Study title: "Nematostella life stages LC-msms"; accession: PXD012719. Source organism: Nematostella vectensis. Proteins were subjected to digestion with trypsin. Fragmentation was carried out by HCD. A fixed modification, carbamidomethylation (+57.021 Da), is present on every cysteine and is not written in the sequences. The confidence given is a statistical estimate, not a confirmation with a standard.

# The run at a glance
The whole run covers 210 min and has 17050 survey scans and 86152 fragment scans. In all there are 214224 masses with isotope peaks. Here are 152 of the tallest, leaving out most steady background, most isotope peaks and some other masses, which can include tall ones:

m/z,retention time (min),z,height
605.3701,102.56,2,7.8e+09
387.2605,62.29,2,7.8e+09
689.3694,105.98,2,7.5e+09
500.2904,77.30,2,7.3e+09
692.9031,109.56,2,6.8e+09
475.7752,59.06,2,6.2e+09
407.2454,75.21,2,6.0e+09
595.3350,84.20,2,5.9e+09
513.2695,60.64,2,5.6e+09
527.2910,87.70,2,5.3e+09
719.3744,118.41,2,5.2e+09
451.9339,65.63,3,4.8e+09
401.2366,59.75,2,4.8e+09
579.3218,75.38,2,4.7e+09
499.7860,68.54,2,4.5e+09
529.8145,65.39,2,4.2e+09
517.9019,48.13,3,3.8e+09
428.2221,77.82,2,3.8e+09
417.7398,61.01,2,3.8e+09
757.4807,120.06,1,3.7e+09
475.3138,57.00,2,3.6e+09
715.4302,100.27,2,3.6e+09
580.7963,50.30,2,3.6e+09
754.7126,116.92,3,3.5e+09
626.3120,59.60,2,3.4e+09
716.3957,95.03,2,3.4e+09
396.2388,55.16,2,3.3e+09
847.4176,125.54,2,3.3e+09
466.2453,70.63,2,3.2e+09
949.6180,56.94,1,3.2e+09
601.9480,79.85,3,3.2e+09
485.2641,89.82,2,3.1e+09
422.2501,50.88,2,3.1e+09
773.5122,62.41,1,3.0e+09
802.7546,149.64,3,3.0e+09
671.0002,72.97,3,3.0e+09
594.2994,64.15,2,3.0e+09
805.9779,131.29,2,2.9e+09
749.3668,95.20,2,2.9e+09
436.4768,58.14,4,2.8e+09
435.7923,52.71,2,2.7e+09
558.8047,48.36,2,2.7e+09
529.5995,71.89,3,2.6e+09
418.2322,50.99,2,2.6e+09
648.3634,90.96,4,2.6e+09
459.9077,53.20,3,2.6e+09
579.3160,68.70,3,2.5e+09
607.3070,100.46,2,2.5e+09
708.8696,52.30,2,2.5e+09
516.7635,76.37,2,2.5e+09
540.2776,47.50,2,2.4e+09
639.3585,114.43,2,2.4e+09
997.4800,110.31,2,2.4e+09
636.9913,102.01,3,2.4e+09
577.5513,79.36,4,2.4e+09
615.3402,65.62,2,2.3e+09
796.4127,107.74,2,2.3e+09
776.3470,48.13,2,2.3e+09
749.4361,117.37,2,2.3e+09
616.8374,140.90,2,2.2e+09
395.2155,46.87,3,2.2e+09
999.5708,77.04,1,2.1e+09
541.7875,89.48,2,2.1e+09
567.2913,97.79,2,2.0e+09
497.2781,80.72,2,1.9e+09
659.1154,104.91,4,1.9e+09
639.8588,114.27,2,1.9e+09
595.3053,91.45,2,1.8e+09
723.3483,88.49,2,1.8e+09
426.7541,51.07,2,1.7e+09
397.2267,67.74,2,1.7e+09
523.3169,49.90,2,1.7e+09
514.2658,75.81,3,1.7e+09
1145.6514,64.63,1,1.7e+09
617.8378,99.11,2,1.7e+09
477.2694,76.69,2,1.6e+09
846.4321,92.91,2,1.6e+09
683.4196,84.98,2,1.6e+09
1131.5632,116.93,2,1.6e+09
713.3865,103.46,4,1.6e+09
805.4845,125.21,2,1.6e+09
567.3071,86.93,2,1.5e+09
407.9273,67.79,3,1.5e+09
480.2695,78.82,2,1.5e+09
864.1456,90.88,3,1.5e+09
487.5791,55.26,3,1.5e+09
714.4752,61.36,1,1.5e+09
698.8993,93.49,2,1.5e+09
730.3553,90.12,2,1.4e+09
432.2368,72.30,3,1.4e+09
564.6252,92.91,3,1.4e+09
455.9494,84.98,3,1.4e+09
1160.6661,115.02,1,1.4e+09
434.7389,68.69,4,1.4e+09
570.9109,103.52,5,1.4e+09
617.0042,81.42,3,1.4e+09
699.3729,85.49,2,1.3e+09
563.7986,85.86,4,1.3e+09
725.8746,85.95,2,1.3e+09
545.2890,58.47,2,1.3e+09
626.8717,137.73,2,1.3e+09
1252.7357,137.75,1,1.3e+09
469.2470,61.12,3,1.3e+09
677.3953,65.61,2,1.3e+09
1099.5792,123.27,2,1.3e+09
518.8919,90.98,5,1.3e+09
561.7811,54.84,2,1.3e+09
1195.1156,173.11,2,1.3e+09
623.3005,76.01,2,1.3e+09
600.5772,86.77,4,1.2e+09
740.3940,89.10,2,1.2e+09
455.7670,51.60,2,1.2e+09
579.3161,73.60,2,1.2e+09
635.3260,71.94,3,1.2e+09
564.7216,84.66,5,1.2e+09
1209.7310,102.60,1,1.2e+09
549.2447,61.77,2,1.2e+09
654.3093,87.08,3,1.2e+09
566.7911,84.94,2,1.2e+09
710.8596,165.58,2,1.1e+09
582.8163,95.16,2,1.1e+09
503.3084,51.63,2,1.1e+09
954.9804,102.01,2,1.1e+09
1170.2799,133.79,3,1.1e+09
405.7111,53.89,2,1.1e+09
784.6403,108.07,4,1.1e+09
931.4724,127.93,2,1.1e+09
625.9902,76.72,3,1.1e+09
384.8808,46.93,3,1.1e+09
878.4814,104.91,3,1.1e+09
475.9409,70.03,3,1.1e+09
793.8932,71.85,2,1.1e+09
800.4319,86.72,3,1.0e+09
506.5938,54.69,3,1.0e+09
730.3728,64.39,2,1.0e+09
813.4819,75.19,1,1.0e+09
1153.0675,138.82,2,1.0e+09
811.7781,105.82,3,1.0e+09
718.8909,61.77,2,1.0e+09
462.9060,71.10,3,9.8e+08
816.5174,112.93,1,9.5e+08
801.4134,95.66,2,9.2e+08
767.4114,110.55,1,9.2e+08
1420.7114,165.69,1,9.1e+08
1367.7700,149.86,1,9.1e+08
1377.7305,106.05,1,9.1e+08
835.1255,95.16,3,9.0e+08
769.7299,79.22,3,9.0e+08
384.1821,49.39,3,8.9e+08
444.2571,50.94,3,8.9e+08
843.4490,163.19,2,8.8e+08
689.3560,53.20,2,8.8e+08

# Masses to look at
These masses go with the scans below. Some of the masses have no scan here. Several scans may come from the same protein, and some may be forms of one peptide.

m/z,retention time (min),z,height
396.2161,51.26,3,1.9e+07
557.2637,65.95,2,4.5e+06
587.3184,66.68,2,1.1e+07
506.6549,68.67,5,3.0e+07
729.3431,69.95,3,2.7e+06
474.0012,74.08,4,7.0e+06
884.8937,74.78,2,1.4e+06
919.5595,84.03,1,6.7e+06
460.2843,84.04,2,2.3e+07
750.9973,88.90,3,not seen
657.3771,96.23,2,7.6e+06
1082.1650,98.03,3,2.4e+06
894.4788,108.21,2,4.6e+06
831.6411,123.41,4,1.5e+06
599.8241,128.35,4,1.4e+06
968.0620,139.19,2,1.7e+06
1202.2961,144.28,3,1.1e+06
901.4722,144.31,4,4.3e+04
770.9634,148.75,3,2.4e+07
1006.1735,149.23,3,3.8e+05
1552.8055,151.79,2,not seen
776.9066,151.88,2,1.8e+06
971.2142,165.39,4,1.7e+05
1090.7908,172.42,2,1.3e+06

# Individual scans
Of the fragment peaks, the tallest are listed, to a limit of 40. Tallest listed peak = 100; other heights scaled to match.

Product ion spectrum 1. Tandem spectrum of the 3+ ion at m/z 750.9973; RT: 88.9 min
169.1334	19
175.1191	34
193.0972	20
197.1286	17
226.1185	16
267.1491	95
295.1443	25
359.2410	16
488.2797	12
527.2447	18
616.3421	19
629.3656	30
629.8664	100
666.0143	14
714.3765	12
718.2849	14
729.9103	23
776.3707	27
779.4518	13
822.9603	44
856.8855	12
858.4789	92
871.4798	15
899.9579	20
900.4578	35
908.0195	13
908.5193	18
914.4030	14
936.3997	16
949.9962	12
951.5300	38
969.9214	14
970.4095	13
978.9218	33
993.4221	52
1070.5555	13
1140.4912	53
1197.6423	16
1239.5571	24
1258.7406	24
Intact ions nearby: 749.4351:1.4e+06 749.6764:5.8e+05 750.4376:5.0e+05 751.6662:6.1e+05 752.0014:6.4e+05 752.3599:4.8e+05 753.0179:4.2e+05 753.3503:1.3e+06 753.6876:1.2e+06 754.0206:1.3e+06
Interpretation: FFEDTDKEVFGCCQEALR [99%]
Source protein: Amidase domain-containing protein (NEMVEDRAFT_v1g216470, A7SRV3)
Ion assignments: 267.1491: a2, 1140.4912: y9, 993.4221: y8, 175.1191: y1, 978.9218: y16²⁺, 776.3707: y6, 295.1443: b2, 1239.5571: y10, 616.3421: y5, 359.2410: y3, 936.3997: y7, 969.9214: y16-H2O²⁺, 914.4030: y15²⁺, 970.4095: y16-NH3²⁺, 488.2797: y4, 856.8855: y14²⁺

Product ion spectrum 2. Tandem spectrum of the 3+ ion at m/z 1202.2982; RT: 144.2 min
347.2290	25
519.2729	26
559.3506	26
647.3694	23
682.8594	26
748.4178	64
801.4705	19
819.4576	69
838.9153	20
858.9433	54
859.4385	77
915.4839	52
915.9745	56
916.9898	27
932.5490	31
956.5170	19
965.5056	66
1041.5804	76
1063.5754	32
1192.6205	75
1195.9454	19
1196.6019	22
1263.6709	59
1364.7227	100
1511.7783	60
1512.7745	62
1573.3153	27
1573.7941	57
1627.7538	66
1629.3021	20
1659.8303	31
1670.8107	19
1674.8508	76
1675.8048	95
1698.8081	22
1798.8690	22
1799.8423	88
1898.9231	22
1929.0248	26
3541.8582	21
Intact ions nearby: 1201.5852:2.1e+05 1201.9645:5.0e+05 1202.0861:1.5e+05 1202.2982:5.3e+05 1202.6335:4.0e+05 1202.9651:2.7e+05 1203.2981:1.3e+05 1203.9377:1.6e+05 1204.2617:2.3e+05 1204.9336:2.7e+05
Interpretation: SALWGGSLLRPEATGYGLVYFTAEMLATKGDSLK via the M+2 peak [99%]
Source protein: Glutamate dehydrogenase (NEMVEDRAFT_v1g227888, A7RFX2)
Ion assignments: 1364.7227: y13, 859.4385: b17²⁺ isotope, 1041.5804: b10, 1674.8508: y15, 1192.6205: y11, 819.4576: y8, 748.4178: y7, 1512.7745: y14 isotope, 1511.7783: y14, 1263.6709: y12, 858.9433: b17²⁺, 915.4839: b18²⁺, 1063.5754: y10, 1659.8303: b16, 932.5490: y9, 1573.3153: y30²⁺, 519.2729: y5, 1929.0248: b19, 682.8594: y13²⁺, 347.2290: y3, 647.3694: y6, 956.5170: b19-NH3²⁺, 1195.9454: precursor-NH3³⁺

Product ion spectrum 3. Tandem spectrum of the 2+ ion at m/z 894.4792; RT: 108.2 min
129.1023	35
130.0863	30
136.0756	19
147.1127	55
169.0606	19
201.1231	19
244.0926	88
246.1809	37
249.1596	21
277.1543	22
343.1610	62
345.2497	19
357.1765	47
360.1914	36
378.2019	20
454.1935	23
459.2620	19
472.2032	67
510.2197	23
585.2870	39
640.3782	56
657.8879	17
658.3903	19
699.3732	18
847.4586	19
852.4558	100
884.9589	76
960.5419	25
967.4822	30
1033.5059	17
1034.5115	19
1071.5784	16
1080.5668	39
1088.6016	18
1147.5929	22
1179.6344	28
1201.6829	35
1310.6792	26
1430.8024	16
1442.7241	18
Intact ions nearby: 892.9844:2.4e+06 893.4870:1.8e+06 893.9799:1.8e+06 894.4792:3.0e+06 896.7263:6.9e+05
Interpretation: LYTVMVIDPDAPSPIR via the M+1 peak [99%]
Source protein: Uncharacterized protein (NEMVEDRAFT_v1g238827, A7RJX0)
Ion assignments: 852.4558: y8, 640.3782: y6, 1080.5668: y10, 360.1914: b3-H2O, 967.4822: y9, 1179.6344: y11, 1310.6792: y12, 277.1543: b2, 249.1596: a2, 378.2019: b3, 136.0756: imm(Y), 459.2620: b4-H2O

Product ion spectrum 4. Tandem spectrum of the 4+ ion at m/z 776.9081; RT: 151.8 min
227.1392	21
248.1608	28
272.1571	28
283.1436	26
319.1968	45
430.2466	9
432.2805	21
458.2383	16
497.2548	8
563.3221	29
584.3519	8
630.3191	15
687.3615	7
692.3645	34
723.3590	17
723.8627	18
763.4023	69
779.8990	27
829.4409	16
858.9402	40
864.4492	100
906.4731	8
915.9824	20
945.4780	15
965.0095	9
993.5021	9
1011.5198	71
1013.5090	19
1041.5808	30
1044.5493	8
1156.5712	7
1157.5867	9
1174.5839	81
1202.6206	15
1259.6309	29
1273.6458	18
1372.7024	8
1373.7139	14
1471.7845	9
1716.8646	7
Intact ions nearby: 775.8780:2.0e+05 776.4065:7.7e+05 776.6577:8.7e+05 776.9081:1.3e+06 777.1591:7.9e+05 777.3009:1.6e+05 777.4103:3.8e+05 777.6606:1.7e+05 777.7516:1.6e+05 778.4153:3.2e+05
Interpretation: SALWGGSLLRPEATGYGLVYFTAEMLATK via the M+2 peak [99%]
Source protein: Glutamate dehydrogenase (NEMVEDRAFT_v1g227888, A7RFX2)
Ion assignments: 864.4492: y8, 1174.5839: y10, 1011.5198: y9, 763.4023: y7, 319.1968: y3, 858.9402: b17²⁺, 692.3645: y6, 1041.5808: b10, 563.3221: y5, 248.1608: y2, 272.1571: b3, 432.2805: y4, 1273.6458: y11, 458.2383: b4, 965.0095: b19²⁺, 993.5021: y9-H2O, 1157.5867: y21-NH3²⁺, 430.2466: a4, 906.4731: b18-H2O²⁺, 497.2548: b5-H2O, 1156.5712: y10-H2O, 1716.8646: b17

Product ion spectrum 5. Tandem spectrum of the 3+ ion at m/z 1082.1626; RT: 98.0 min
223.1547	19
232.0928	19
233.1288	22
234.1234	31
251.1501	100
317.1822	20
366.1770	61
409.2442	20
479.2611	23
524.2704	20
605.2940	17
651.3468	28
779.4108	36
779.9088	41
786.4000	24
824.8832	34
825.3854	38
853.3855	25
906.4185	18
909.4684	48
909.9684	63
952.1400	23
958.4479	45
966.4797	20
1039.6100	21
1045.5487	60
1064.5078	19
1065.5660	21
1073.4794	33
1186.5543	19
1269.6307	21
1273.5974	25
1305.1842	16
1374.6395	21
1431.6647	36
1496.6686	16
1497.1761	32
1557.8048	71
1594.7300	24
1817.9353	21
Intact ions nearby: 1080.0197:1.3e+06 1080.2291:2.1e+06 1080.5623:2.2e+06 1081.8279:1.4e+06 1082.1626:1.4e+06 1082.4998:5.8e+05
Interpretation: LHDIMENIHGTCVQYGTSP[Oxidation]DGDYVDYVK via the M+2 peak [90%]
Source protein: Glutamate dehydrogenase (NEMVEDRAFT_v1g227888, A7RFX2)
Ion assignments: 251.1501: b2, 366.1770: b3, 958.4479: y8, 825.3854: b14²⁺ isotope, 824.8832: b14²⁺, 1073.4794: y9, 853.3855: b7, 786.4000: y6, 479.2611: b4, 409.2442: y3, 966.4797: b8, 524.2704: y4, 223.1547: a2, 906.4185: b15²⁺

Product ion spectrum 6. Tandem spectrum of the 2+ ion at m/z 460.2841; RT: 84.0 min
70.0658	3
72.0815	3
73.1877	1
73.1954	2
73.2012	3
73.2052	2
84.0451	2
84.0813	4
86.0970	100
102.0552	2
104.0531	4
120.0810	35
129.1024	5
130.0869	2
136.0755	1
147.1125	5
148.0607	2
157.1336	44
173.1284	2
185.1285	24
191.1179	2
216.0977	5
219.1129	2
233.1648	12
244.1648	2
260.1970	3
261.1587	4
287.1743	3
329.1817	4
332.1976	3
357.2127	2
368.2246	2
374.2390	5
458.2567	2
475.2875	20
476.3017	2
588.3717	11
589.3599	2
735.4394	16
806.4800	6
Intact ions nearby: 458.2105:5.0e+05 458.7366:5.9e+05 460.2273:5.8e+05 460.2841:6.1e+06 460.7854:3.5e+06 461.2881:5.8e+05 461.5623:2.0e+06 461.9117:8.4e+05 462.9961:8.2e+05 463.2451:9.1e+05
Interpretation: LAFITNLK [99%]
Source protein: Glutamate dehydrogenase (NEMVEDRAFT_v1g227888, A7RFX2)
Ion assignments: 86.0970: imm(L/I), 157.1336: a2, 120.0810: imm(F), 185.1285: b2, 475.2875: y4, 735.4394: y6, 233.1648: internal FI-CO, 588.3717: y5, 806.4800: y7, 129.1024: y1-H2O, 216.0977: internal TN, 374.2390: y3, 147.1125: y1, 261.1587: internal FI, 84.0813: imm(K-NH3), 329.1817: internal ITN, 260.1970: y2, 332.1976: b3, 357.2127: y3-NH3, 191.1179: internal AF-CO, 130.0869: y1-NH3, 458.2567: y4-NH3, 219.1129: internal AF, 368.2246: y6²⁺

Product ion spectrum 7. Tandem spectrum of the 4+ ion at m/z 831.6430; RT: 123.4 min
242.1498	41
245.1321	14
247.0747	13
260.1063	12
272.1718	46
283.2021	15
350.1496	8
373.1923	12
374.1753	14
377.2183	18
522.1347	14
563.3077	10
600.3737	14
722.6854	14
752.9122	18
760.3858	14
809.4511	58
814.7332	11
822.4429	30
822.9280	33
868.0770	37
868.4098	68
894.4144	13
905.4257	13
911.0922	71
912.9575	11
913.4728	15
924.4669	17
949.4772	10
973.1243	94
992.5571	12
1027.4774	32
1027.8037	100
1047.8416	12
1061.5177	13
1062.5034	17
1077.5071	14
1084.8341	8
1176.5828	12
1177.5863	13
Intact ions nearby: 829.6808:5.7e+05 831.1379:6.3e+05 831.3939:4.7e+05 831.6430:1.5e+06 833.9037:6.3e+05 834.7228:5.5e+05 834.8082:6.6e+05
Interpretation: AGLYWECYLPEDFRRPQTDSAMEAFIR via the M+2 peak [75%]
Source protein: Arf-GAP domain-containing protein (NEMVEDRAFT_v1g130736, A7ST58), if the peptide is right
Ion assignments: 973.1243: y23³⁺, 911.0922: y22³⁺, 868.4098: y21³⁺ isotope, 242.1498: b3, 868.0770: y21³⁺, 1027.4774: b16²⁺, 924.4669: y8, 722.6854: y18³⁺, 760.3858: y19³⁺, 912.9575: y15²⁺, 814.7332: y20³⁺

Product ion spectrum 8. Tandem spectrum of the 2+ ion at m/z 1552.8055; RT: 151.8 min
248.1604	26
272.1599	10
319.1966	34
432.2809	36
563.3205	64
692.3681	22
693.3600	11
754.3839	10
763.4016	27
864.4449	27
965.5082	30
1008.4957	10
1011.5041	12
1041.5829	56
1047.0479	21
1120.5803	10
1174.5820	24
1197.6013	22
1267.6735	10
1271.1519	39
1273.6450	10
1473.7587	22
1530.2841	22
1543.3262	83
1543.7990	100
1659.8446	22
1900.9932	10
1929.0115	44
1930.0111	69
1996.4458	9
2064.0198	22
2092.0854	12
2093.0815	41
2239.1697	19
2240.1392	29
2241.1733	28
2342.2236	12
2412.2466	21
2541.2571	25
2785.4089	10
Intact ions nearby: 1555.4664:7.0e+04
Interpretation: SALWGGSLLRPEATGYGLVYFTAEMLATK via the M+2 peak [99%]
Source protein: Glutamate dehydrogenase (NEMVEDRAFT_v1g227888, A7RFX2)
Ion assignments: 1930.0111: b19 isotope, 563.3205: y5, 1041.5829: b10, 1929.0115: b19, 2093.0815: b20 isotope, 432.2809: y4, 319.1966: y3, 763.4016: y7, 864.4449: y8, 248.1604: y2, 1174.5820: y10, 692.3681: y6, 1197.6013: b23-NH3²⁺, 1659.8446: b16, 2239.1697: b21, 1011.5041: y9, 2092.0854: b20, 272.1599: b3, 1267.6735: b12, 754.3839: b8-H2O, 1273.6450: y11

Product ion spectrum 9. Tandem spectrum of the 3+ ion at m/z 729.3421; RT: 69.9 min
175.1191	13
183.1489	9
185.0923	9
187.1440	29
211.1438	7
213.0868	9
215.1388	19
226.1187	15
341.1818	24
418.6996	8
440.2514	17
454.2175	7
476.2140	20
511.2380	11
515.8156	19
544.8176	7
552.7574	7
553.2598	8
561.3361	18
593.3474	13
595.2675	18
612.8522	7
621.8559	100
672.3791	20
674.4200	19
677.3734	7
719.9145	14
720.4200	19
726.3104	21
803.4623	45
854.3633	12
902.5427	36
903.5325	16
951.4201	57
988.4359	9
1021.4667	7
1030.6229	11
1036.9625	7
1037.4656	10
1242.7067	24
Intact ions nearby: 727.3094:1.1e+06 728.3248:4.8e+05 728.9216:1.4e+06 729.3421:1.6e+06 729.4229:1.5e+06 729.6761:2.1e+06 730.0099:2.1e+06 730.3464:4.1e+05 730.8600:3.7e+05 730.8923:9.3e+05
Interpretation: IPSGAISHGEANTPQMSAMMR [90%]
Source protein: Amidase domain-containing protein (NEMVEDRAFT_v1g216470, A7SRV3)
Ion assignments: 951.4201: y8, 726.3104: y6, 476.2140: y8²⁺, 595.2675: y5, 175.1191: y1, 854.3633: y7, 1037.4656: y20²⁺ isotope, 988.4359: y19²⁺, 183.1489: a2, 211.1438: b2, 1036.9625: y20²⁺

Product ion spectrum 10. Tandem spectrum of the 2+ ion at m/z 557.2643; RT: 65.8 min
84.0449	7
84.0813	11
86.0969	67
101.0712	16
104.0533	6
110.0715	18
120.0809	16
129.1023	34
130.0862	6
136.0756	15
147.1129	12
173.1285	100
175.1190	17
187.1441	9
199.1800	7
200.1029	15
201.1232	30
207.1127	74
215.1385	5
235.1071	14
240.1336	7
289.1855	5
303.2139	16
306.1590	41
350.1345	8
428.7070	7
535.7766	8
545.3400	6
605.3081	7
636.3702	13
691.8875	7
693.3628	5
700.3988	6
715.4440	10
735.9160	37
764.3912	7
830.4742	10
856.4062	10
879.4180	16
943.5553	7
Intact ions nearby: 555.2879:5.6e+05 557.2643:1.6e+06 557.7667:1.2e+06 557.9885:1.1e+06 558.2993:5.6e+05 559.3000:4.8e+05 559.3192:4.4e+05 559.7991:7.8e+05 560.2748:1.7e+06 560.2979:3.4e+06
Interpretation: SFDAQEFAAK [99%]
Source protein: Uncharacterized protein (NEMVEDRAFT_v1g238827, A7RJX0)
Ion assignments: 207.1127: a2, 129.1023: y1-H2O, 201.1232: y2-NH3, 101.0712: imm(Q), 879.4180: y8, 120.0809: imm(F), 235.1071: b2, 147.1129: y1, 84.0813: imm(K-NH3), 350.1345: b3, 764.3912: y7, 84.0449: imm(E-H2O), 130.0862: y1-NH3, 693.3628: y6, 289.1855: y3
Likely interfering peptide: TVAQAEKLDGLLEKR (3+, m/z 557.65): 175.1190: y1, 303.2139: y2, 545.3400: y4, 715.4440: y6, 830.4742: y7, 943.5553: y8

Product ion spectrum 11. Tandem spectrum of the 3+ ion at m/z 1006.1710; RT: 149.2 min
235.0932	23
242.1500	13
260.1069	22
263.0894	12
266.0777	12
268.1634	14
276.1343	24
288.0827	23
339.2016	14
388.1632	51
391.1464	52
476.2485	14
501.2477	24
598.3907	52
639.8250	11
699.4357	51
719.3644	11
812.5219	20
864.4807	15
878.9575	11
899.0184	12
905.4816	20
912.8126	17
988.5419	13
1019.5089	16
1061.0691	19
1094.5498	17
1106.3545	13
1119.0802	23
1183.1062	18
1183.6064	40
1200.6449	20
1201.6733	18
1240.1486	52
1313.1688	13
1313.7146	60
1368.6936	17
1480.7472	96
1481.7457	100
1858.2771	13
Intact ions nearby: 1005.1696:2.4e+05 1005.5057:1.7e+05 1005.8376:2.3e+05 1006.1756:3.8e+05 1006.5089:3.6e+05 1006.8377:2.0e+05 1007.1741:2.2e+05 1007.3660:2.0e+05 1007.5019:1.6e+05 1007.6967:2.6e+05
Interpretation: MMQFLEDFFQEQKIDCIITPALGIK via the M+1 peak [80%]; alternatively MMQFLEDFFQ[Deamidated]EQKIDCIITPALGIK [5%]; alternatively MMQFLEDFFQEQ[Deamidated]KIDCIITPALGIK [5%]
Source protein: Amidase domain-containing protein (NEMVEDRAFT_v1g216470, A7SRV3)
Ion assignments, assuming the first: 391.1464: b3, 598.3907: y6, 699.4357: y7, 1183.6064: y20²⁺ isotope, 235.0932: a2, 812.5219: y8, 905.4816: y16-NH3²⁺, 1200.6449: y11, 1061.0691: y18²⁺, 1183.1062: y20²⁺, 1368.6936: y23-NH3²⁺, 339.2016: internal PALG, 1313.1688: y22²⁺, 242.1500: internal ALG, 263.0894: b2

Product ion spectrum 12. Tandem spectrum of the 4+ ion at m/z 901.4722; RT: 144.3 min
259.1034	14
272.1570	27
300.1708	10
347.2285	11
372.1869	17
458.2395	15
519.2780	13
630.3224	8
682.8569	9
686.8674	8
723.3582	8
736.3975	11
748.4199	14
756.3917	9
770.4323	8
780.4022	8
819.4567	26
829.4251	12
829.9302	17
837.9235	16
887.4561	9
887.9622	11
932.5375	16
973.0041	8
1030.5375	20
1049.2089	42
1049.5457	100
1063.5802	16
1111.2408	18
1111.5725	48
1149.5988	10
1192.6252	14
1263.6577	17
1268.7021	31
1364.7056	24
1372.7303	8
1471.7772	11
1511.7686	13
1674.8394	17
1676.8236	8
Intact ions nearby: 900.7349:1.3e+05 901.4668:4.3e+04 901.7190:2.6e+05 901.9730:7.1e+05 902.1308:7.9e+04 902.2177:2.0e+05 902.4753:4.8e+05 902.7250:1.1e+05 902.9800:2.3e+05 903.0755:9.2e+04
Interpretation: SALWGGSLLRPEATGYGLVYFTAEMLATKGDSLK [90%]
Source protein: Glutamate dehydrogenase (NEMVEDRAFT_v1g227888, A7RFX2)
Ion assignments: 1049.5457: y30³⁺ isotope, 1111.5725: b21-NH3²⁺, 1049.2089: y30³⁺, 272.1570: b3, 819.4567: y8, 1364.7056: y13, 1111.2408: y31³⁺, 1263.6577: y12, 1674.8394: y15, 837.9235: y15²⁺, 932.5375: y9, 1063.5802: y10, 458.2395: b4, 1192.6252: y11, 748.4199: y7, 1511.7686: y14, 519.2780: y5, 347.2285: y3, 887.9622: y16²⁺ isotope, 300.1708: internal LW, 756.3917: y14²⁺, 887.4561: y16²⁺, 682.8569: y13²⁺

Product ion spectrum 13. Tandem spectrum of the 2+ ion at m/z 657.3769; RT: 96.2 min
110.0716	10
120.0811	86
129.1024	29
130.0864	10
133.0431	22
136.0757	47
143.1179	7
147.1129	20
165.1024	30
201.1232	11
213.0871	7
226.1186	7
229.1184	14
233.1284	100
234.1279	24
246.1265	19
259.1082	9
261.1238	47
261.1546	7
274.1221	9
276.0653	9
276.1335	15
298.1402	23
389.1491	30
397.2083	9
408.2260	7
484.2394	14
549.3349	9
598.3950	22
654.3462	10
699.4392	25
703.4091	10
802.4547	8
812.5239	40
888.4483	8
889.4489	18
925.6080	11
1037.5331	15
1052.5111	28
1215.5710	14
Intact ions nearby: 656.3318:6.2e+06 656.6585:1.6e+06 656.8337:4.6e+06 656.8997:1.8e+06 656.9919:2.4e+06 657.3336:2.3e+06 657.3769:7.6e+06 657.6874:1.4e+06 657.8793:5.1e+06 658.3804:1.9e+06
Interpretation: IDCIITPALGIK [99%]
Source protein: Amidase domain-containing protein (NEMVEDRAFT_v1g216470, A7SRV3)
Ion assignments: 812.5239: y8, 389.1491: b3, 129.1024: y1-H2O, 699.4392: y7, 133.0431: imm(C(cam)), 598.3950: y6, 147.1129: y1, 229.1184: b2, 201.1232: a2, 925.6080: y9, 130.0864: y1-NH3

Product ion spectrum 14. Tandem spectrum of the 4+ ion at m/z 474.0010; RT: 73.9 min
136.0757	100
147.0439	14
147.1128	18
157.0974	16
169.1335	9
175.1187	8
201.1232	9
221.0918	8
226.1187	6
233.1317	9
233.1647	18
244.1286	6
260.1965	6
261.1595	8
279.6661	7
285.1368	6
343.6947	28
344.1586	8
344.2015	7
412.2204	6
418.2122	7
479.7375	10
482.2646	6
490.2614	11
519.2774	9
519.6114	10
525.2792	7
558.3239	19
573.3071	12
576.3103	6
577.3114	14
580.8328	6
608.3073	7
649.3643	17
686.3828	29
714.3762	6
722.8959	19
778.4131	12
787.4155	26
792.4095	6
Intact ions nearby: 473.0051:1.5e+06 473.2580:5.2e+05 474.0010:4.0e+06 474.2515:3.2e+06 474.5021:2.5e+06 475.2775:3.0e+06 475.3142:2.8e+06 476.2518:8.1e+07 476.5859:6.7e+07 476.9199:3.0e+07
Interpretation: YGVEFHEGKRPWFLK [99%]
Source protein: Glutamate dehydrogenase (NEMVEDRAFT_v1g227888, A7RFX2)
Ion assignments: 136.0757: imm(Y), 787.4155: y12²⁺, 722.8959: y11²⁺, 233.1647: internal FL-CO, 147.1128: y1, 649.3643: y10²⁺, 157.0974: internal GV, 577.3114: y14³⁺, 778.4131: y12-H2O²⁺, 261.1595: internal FL, 221.0918: b2, 525.2792: y12³⁺, 580.8328: y9²⁺, 285.1368: internal FH, 260.1965: y2, 482.2646: y11³⁺, 714.3762: y11-NH3²⁺

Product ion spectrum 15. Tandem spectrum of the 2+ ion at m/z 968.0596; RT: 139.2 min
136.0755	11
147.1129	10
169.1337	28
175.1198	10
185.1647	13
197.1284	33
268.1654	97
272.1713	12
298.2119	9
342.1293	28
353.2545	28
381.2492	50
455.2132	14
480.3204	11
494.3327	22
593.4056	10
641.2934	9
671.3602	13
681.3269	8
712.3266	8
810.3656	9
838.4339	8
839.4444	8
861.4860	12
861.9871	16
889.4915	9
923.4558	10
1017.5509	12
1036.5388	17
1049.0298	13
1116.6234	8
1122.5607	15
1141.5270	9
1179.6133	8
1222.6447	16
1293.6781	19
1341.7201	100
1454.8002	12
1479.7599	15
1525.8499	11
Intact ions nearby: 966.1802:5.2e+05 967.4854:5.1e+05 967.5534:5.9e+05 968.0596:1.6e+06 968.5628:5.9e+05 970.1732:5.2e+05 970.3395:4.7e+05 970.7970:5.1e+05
Interpretation: LVPVALPMQIQQLLQDK via the M+1 peak [85%]
Source protein: CNH domain-containing protein (NEMVEDRAFT_v1g235773, A7SPM1)
Ion assignments: 1341.7201: y11, 268.1654: internal PVA, 381.2492: internal PVAL, 861.9871: y15²⁺ isotope, 671.3602: y11²⁺, 185.1647: a2, 861.4860: y15²⁺, 1454.8002: y12, 480.3204: b5, 1525.8499: y13, 593.4056: b6, 147.1129: y1

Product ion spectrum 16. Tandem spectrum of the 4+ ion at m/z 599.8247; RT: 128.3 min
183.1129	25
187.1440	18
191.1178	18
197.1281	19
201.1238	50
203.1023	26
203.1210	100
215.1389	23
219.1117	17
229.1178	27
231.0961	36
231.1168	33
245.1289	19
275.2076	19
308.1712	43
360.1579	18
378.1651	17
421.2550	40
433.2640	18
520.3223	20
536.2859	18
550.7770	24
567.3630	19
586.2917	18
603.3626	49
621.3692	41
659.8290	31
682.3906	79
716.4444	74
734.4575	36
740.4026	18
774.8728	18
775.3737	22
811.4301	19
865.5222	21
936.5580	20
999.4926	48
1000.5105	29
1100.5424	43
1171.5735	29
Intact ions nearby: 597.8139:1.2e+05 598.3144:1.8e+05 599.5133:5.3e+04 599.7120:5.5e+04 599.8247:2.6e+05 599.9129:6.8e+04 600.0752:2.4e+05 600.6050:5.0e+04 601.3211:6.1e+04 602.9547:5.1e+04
Interpretation: VAHIVTILTEFATGMEPFYKK via the M+1 peak [99%]
Source protein: Amidase domain-containing protein (NEMVEDRAFT_v1g216470, A7SRV3)
Ion assignments: 682.3906: y5, 716.4444: b7-H2O, 201.1238: internal VT, 603.3626: b6-H2O, 999.4926: y8, 308.1712: b3, 1100.5424: y9, 621.3692: b6, 421.2550: b4, 734.4575: b7, 231.0961: internal TE, 659.8290: y11²⁺, 1171.5735: y10, 203.1023: internal TE-CO, 183.1129: internal VT-H2O, 550.7770: y9²⁺, 215.1389: internal TI, 775.3737: y13²⁺ isotope, 520.3223: b5, 245.1289: internal PF, 811.4301: y6, 275.2076: y2, 197.1281: internal TI-H2O, 536.2859: internal PFYK, 586.2917: y10²⁺, 187.1440: internal TI-CO, 774.8728: y13²⁺, 191.1178: internal FA-CO, 378.1651: internal TEF, 219.1117: internal FA

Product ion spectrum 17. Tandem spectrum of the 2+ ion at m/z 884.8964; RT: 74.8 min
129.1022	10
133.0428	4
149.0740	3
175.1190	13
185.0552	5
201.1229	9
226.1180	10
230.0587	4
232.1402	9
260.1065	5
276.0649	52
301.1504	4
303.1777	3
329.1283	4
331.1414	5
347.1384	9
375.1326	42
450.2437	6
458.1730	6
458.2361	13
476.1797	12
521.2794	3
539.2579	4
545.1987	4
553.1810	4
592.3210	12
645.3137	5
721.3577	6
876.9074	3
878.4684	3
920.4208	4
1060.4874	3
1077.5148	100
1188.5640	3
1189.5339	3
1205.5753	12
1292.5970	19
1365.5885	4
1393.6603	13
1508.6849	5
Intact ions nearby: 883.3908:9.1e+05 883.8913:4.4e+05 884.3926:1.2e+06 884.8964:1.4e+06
Interpretation: CDVTSQPQMEAAFQR via the M+1 peak [99%]
Source protein: 15-hydroxyprostaglandin dehydrogenase [NAD(+)] (NEMVEDRAFT_v1g230205, A7SGX6)
Ion assignments: 1077.5148: y9, 276.0649: b2, 375.1326: b3, 1292.5970: y11, 1393.6603: y12, 175.1190: y1, 476.1797: b4, 592.3210: y5, 1205.5753: y10, 226.1180: internal QP, 347.1384: a3, 201.1229: internal VT, 721.3577: y6, 450.2437: y3, 458.1730: b4-H2O, 260.1065: internal QM, 539.2579: y9²⁺, 133.0428: a1, 545.1987: b5-H2O, 1188.5640: y10-NH3, 521.2794: y4, 1060.4874: y9-NH3, 303.1777: y2

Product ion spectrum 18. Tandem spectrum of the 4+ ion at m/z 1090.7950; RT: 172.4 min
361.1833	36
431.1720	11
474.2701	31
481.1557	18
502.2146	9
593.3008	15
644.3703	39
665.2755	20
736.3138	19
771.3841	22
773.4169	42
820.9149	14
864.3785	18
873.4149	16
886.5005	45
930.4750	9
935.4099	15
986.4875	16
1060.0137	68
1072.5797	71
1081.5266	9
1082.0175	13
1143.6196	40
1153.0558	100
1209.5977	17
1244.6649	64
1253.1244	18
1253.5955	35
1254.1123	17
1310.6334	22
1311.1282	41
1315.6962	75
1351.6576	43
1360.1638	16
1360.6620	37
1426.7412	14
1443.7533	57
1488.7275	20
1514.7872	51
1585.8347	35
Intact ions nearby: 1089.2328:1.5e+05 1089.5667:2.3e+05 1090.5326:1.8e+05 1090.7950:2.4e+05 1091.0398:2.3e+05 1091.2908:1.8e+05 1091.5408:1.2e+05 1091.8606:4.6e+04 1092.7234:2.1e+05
Interpretation: KNPGEAEFLQAVQEVVDSIWPYLQEHPEYFNANILDR via the M+1 peak [90%]
Source protein: Glutamate dehydrogenase (NEMVEDRAFT_v1g227888, A7RFX2)
Ion assignments: 1153.0558: y18²⁺, 1060.0137: y17²⁺, 1351.6576: y11, 1311.1282: y21²⁺ isotope, 1360.6620: y22²⁺ isotope, 1310.6334: y21²⁺, 771.3841: b14²⁺, 1488.7275: y12, 1253.1244: y20²⁺, 1209.5977: y19²⁺, 1360.1638: y22²⁺, 986.4875: b9, 873.4149: b8, 593.3008: b11²⁺, 820.9149: b15²⁺

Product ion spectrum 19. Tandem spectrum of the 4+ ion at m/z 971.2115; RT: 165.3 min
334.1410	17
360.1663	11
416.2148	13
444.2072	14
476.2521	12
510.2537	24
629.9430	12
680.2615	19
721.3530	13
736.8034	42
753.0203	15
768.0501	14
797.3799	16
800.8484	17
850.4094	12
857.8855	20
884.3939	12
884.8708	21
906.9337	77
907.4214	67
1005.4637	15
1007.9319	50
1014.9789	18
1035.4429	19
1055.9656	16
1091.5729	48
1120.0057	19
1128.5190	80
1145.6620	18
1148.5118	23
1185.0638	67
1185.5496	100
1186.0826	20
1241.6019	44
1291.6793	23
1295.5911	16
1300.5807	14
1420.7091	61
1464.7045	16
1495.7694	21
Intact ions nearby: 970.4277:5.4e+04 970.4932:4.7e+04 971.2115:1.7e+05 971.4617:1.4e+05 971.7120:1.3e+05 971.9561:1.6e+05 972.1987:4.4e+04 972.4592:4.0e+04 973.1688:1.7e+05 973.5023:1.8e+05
Interpretation: IKPPMCFSHSDADNLVNTLDIILTEMEEGTKEFS [90%]
Source protein: Uncharacterized protein (NEMVEDRAFT_v1g185918, A7S5I9)
Ion assignments: 1185.5496: b10, 1128.5190: b20²⁺, 906.9337: b16²⁺, 1185.0638: b21²⁺, 1241.6019: b22²⁺, 510.2537: y4, 1120.0057: b20-NH3²⁺, 800.8484: b14²⁺, 1005.4637: b18-H2O²⁺, 1300.5807: b11, 444.2072: internal NTLD, 416.2148: internal EGTK

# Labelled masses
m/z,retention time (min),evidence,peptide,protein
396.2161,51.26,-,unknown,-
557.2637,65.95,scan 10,SFDAQEFAAK,Uncharacterized protein (A7RJX0)
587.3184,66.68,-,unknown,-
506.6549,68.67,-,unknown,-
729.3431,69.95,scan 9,IPSGAISHGEANTPQMSAMMR,Amidase domain-containing protein (A7SRV3)
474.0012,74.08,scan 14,YGVEFHEGKRPWFLK,Glutamate dehydrogenase (A7RFX2)
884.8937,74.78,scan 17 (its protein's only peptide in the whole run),CDVTSQPQMEAAFQR via the M+1 peak,15-hydroxyprostaglandin dehydrogenase [NAD(+)] (A7SGX6) (rests on one peptide)
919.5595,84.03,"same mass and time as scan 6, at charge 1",LAFITNLK,Glutamate dehydrogenase (A7RFX2)
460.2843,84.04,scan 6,LAFITNLK,Glutamate dehydrogenase (A7RFX2)
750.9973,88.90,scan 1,FFEDTDKEVFGCCQEALR,Amidase domain-containing protein (A7SRV3)
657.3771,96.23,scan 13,IDCIITPALGIK,Amidase domain-containing protein (A7SRV3)
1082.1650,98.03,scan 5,LHDIMENIHGTCVQYGTSP[Oxidation]DGDYVDYVK via the M+2 peak,Glutamate dehydrogenase (A7RFX2)
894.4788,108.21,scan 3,LYTVMVIDPDAPSPIR via the M+1 peak,Uncharacterized protein (A7RJX0)
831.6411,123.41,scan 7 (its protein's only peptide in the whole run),AGLYWECYLPEDFRRPQTDSAMEAFIR via the M+2 peak (uncertain),"Arf-GAP domain-containing protein (A7ST58), if the peptide is right (rests on one peptide)"
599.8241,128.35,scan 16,VAHIVTILTEFATGMEPFYKK via the M+1 peak,Amidase domain-containing protein (A7SRV3)
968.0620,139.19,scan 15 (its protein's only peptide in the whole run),LVPVALPMQIQQLLQDK via the M+1 peak,CNH domain-containing protein (A7SPM1) (rests on one peptide)
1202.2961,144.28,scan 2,SALWGGSLLRPEATGYGLVYFTAEMLATKGDSLK via the M+2 peak,Glutamate dehydrogenase (A7RFX2)
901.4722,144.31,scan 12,SALWGGSLLRPEATGYGLVYFTAEMLATKGDSLK,Glutamate dehydrogenase (A7RFX2)
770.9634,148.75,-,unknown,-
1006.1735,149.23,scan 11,MMQFLEDFFQEQKIDCIITPALGIK via the M+1 peak (uncertain),Amidase domain-containing protein (A7SRV3)
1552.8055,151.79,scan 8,SALWGGSLLRPEATGYGLVYFTAEMLATK via the M+2 peak,Glutamate dehydrogenase (A7RFX2)
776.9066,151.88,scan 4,SALWGGSLLRPEATGYGLVYFTAEMLATK via the M+2 peak,Glutamate dehydrogenase (A7RFX2)
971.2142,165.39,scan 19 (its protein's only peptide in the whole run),IKPPMCFSHSDADNLVNTLDIILTEMEEGTKEFS,Uncharacterized protein (A7S5I9) (rests on one peptide)
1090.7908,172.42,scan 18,KNPGEAEFLQAVQEVVDSIWPYLQEHPEYFNANILDR via the M+1 peak,Glutamate dehydrogenase (A7RFX2)

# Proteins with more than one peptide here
- Scans 1, 9, 11, 13 and 16: 5 peptides of Amidase domain-containing protein (NEMVEDRAFT_v1g216470, A7SRV3). These scans cover residues 62-79, 101-121, 155-179 and 183-203 of its 552 residues.
- Scans 2, 4, 5, 6, 8, 12, 14 and 18: 6 peptides of Glutamate dehydrogenase (NEMVEDRAFT_v1g227888, A7RFX2). These scans cover residues 23-59, 204-237, 285-292, 306-320 and 408-435 of its 455 residues.
- Scans 3 and 10: 2 peptides of Uncharacterized protein (NEMVEDRAFT_v1g238827, A7RJX0). These scans cover residues 117-132 and 210-219 of its 235 residues.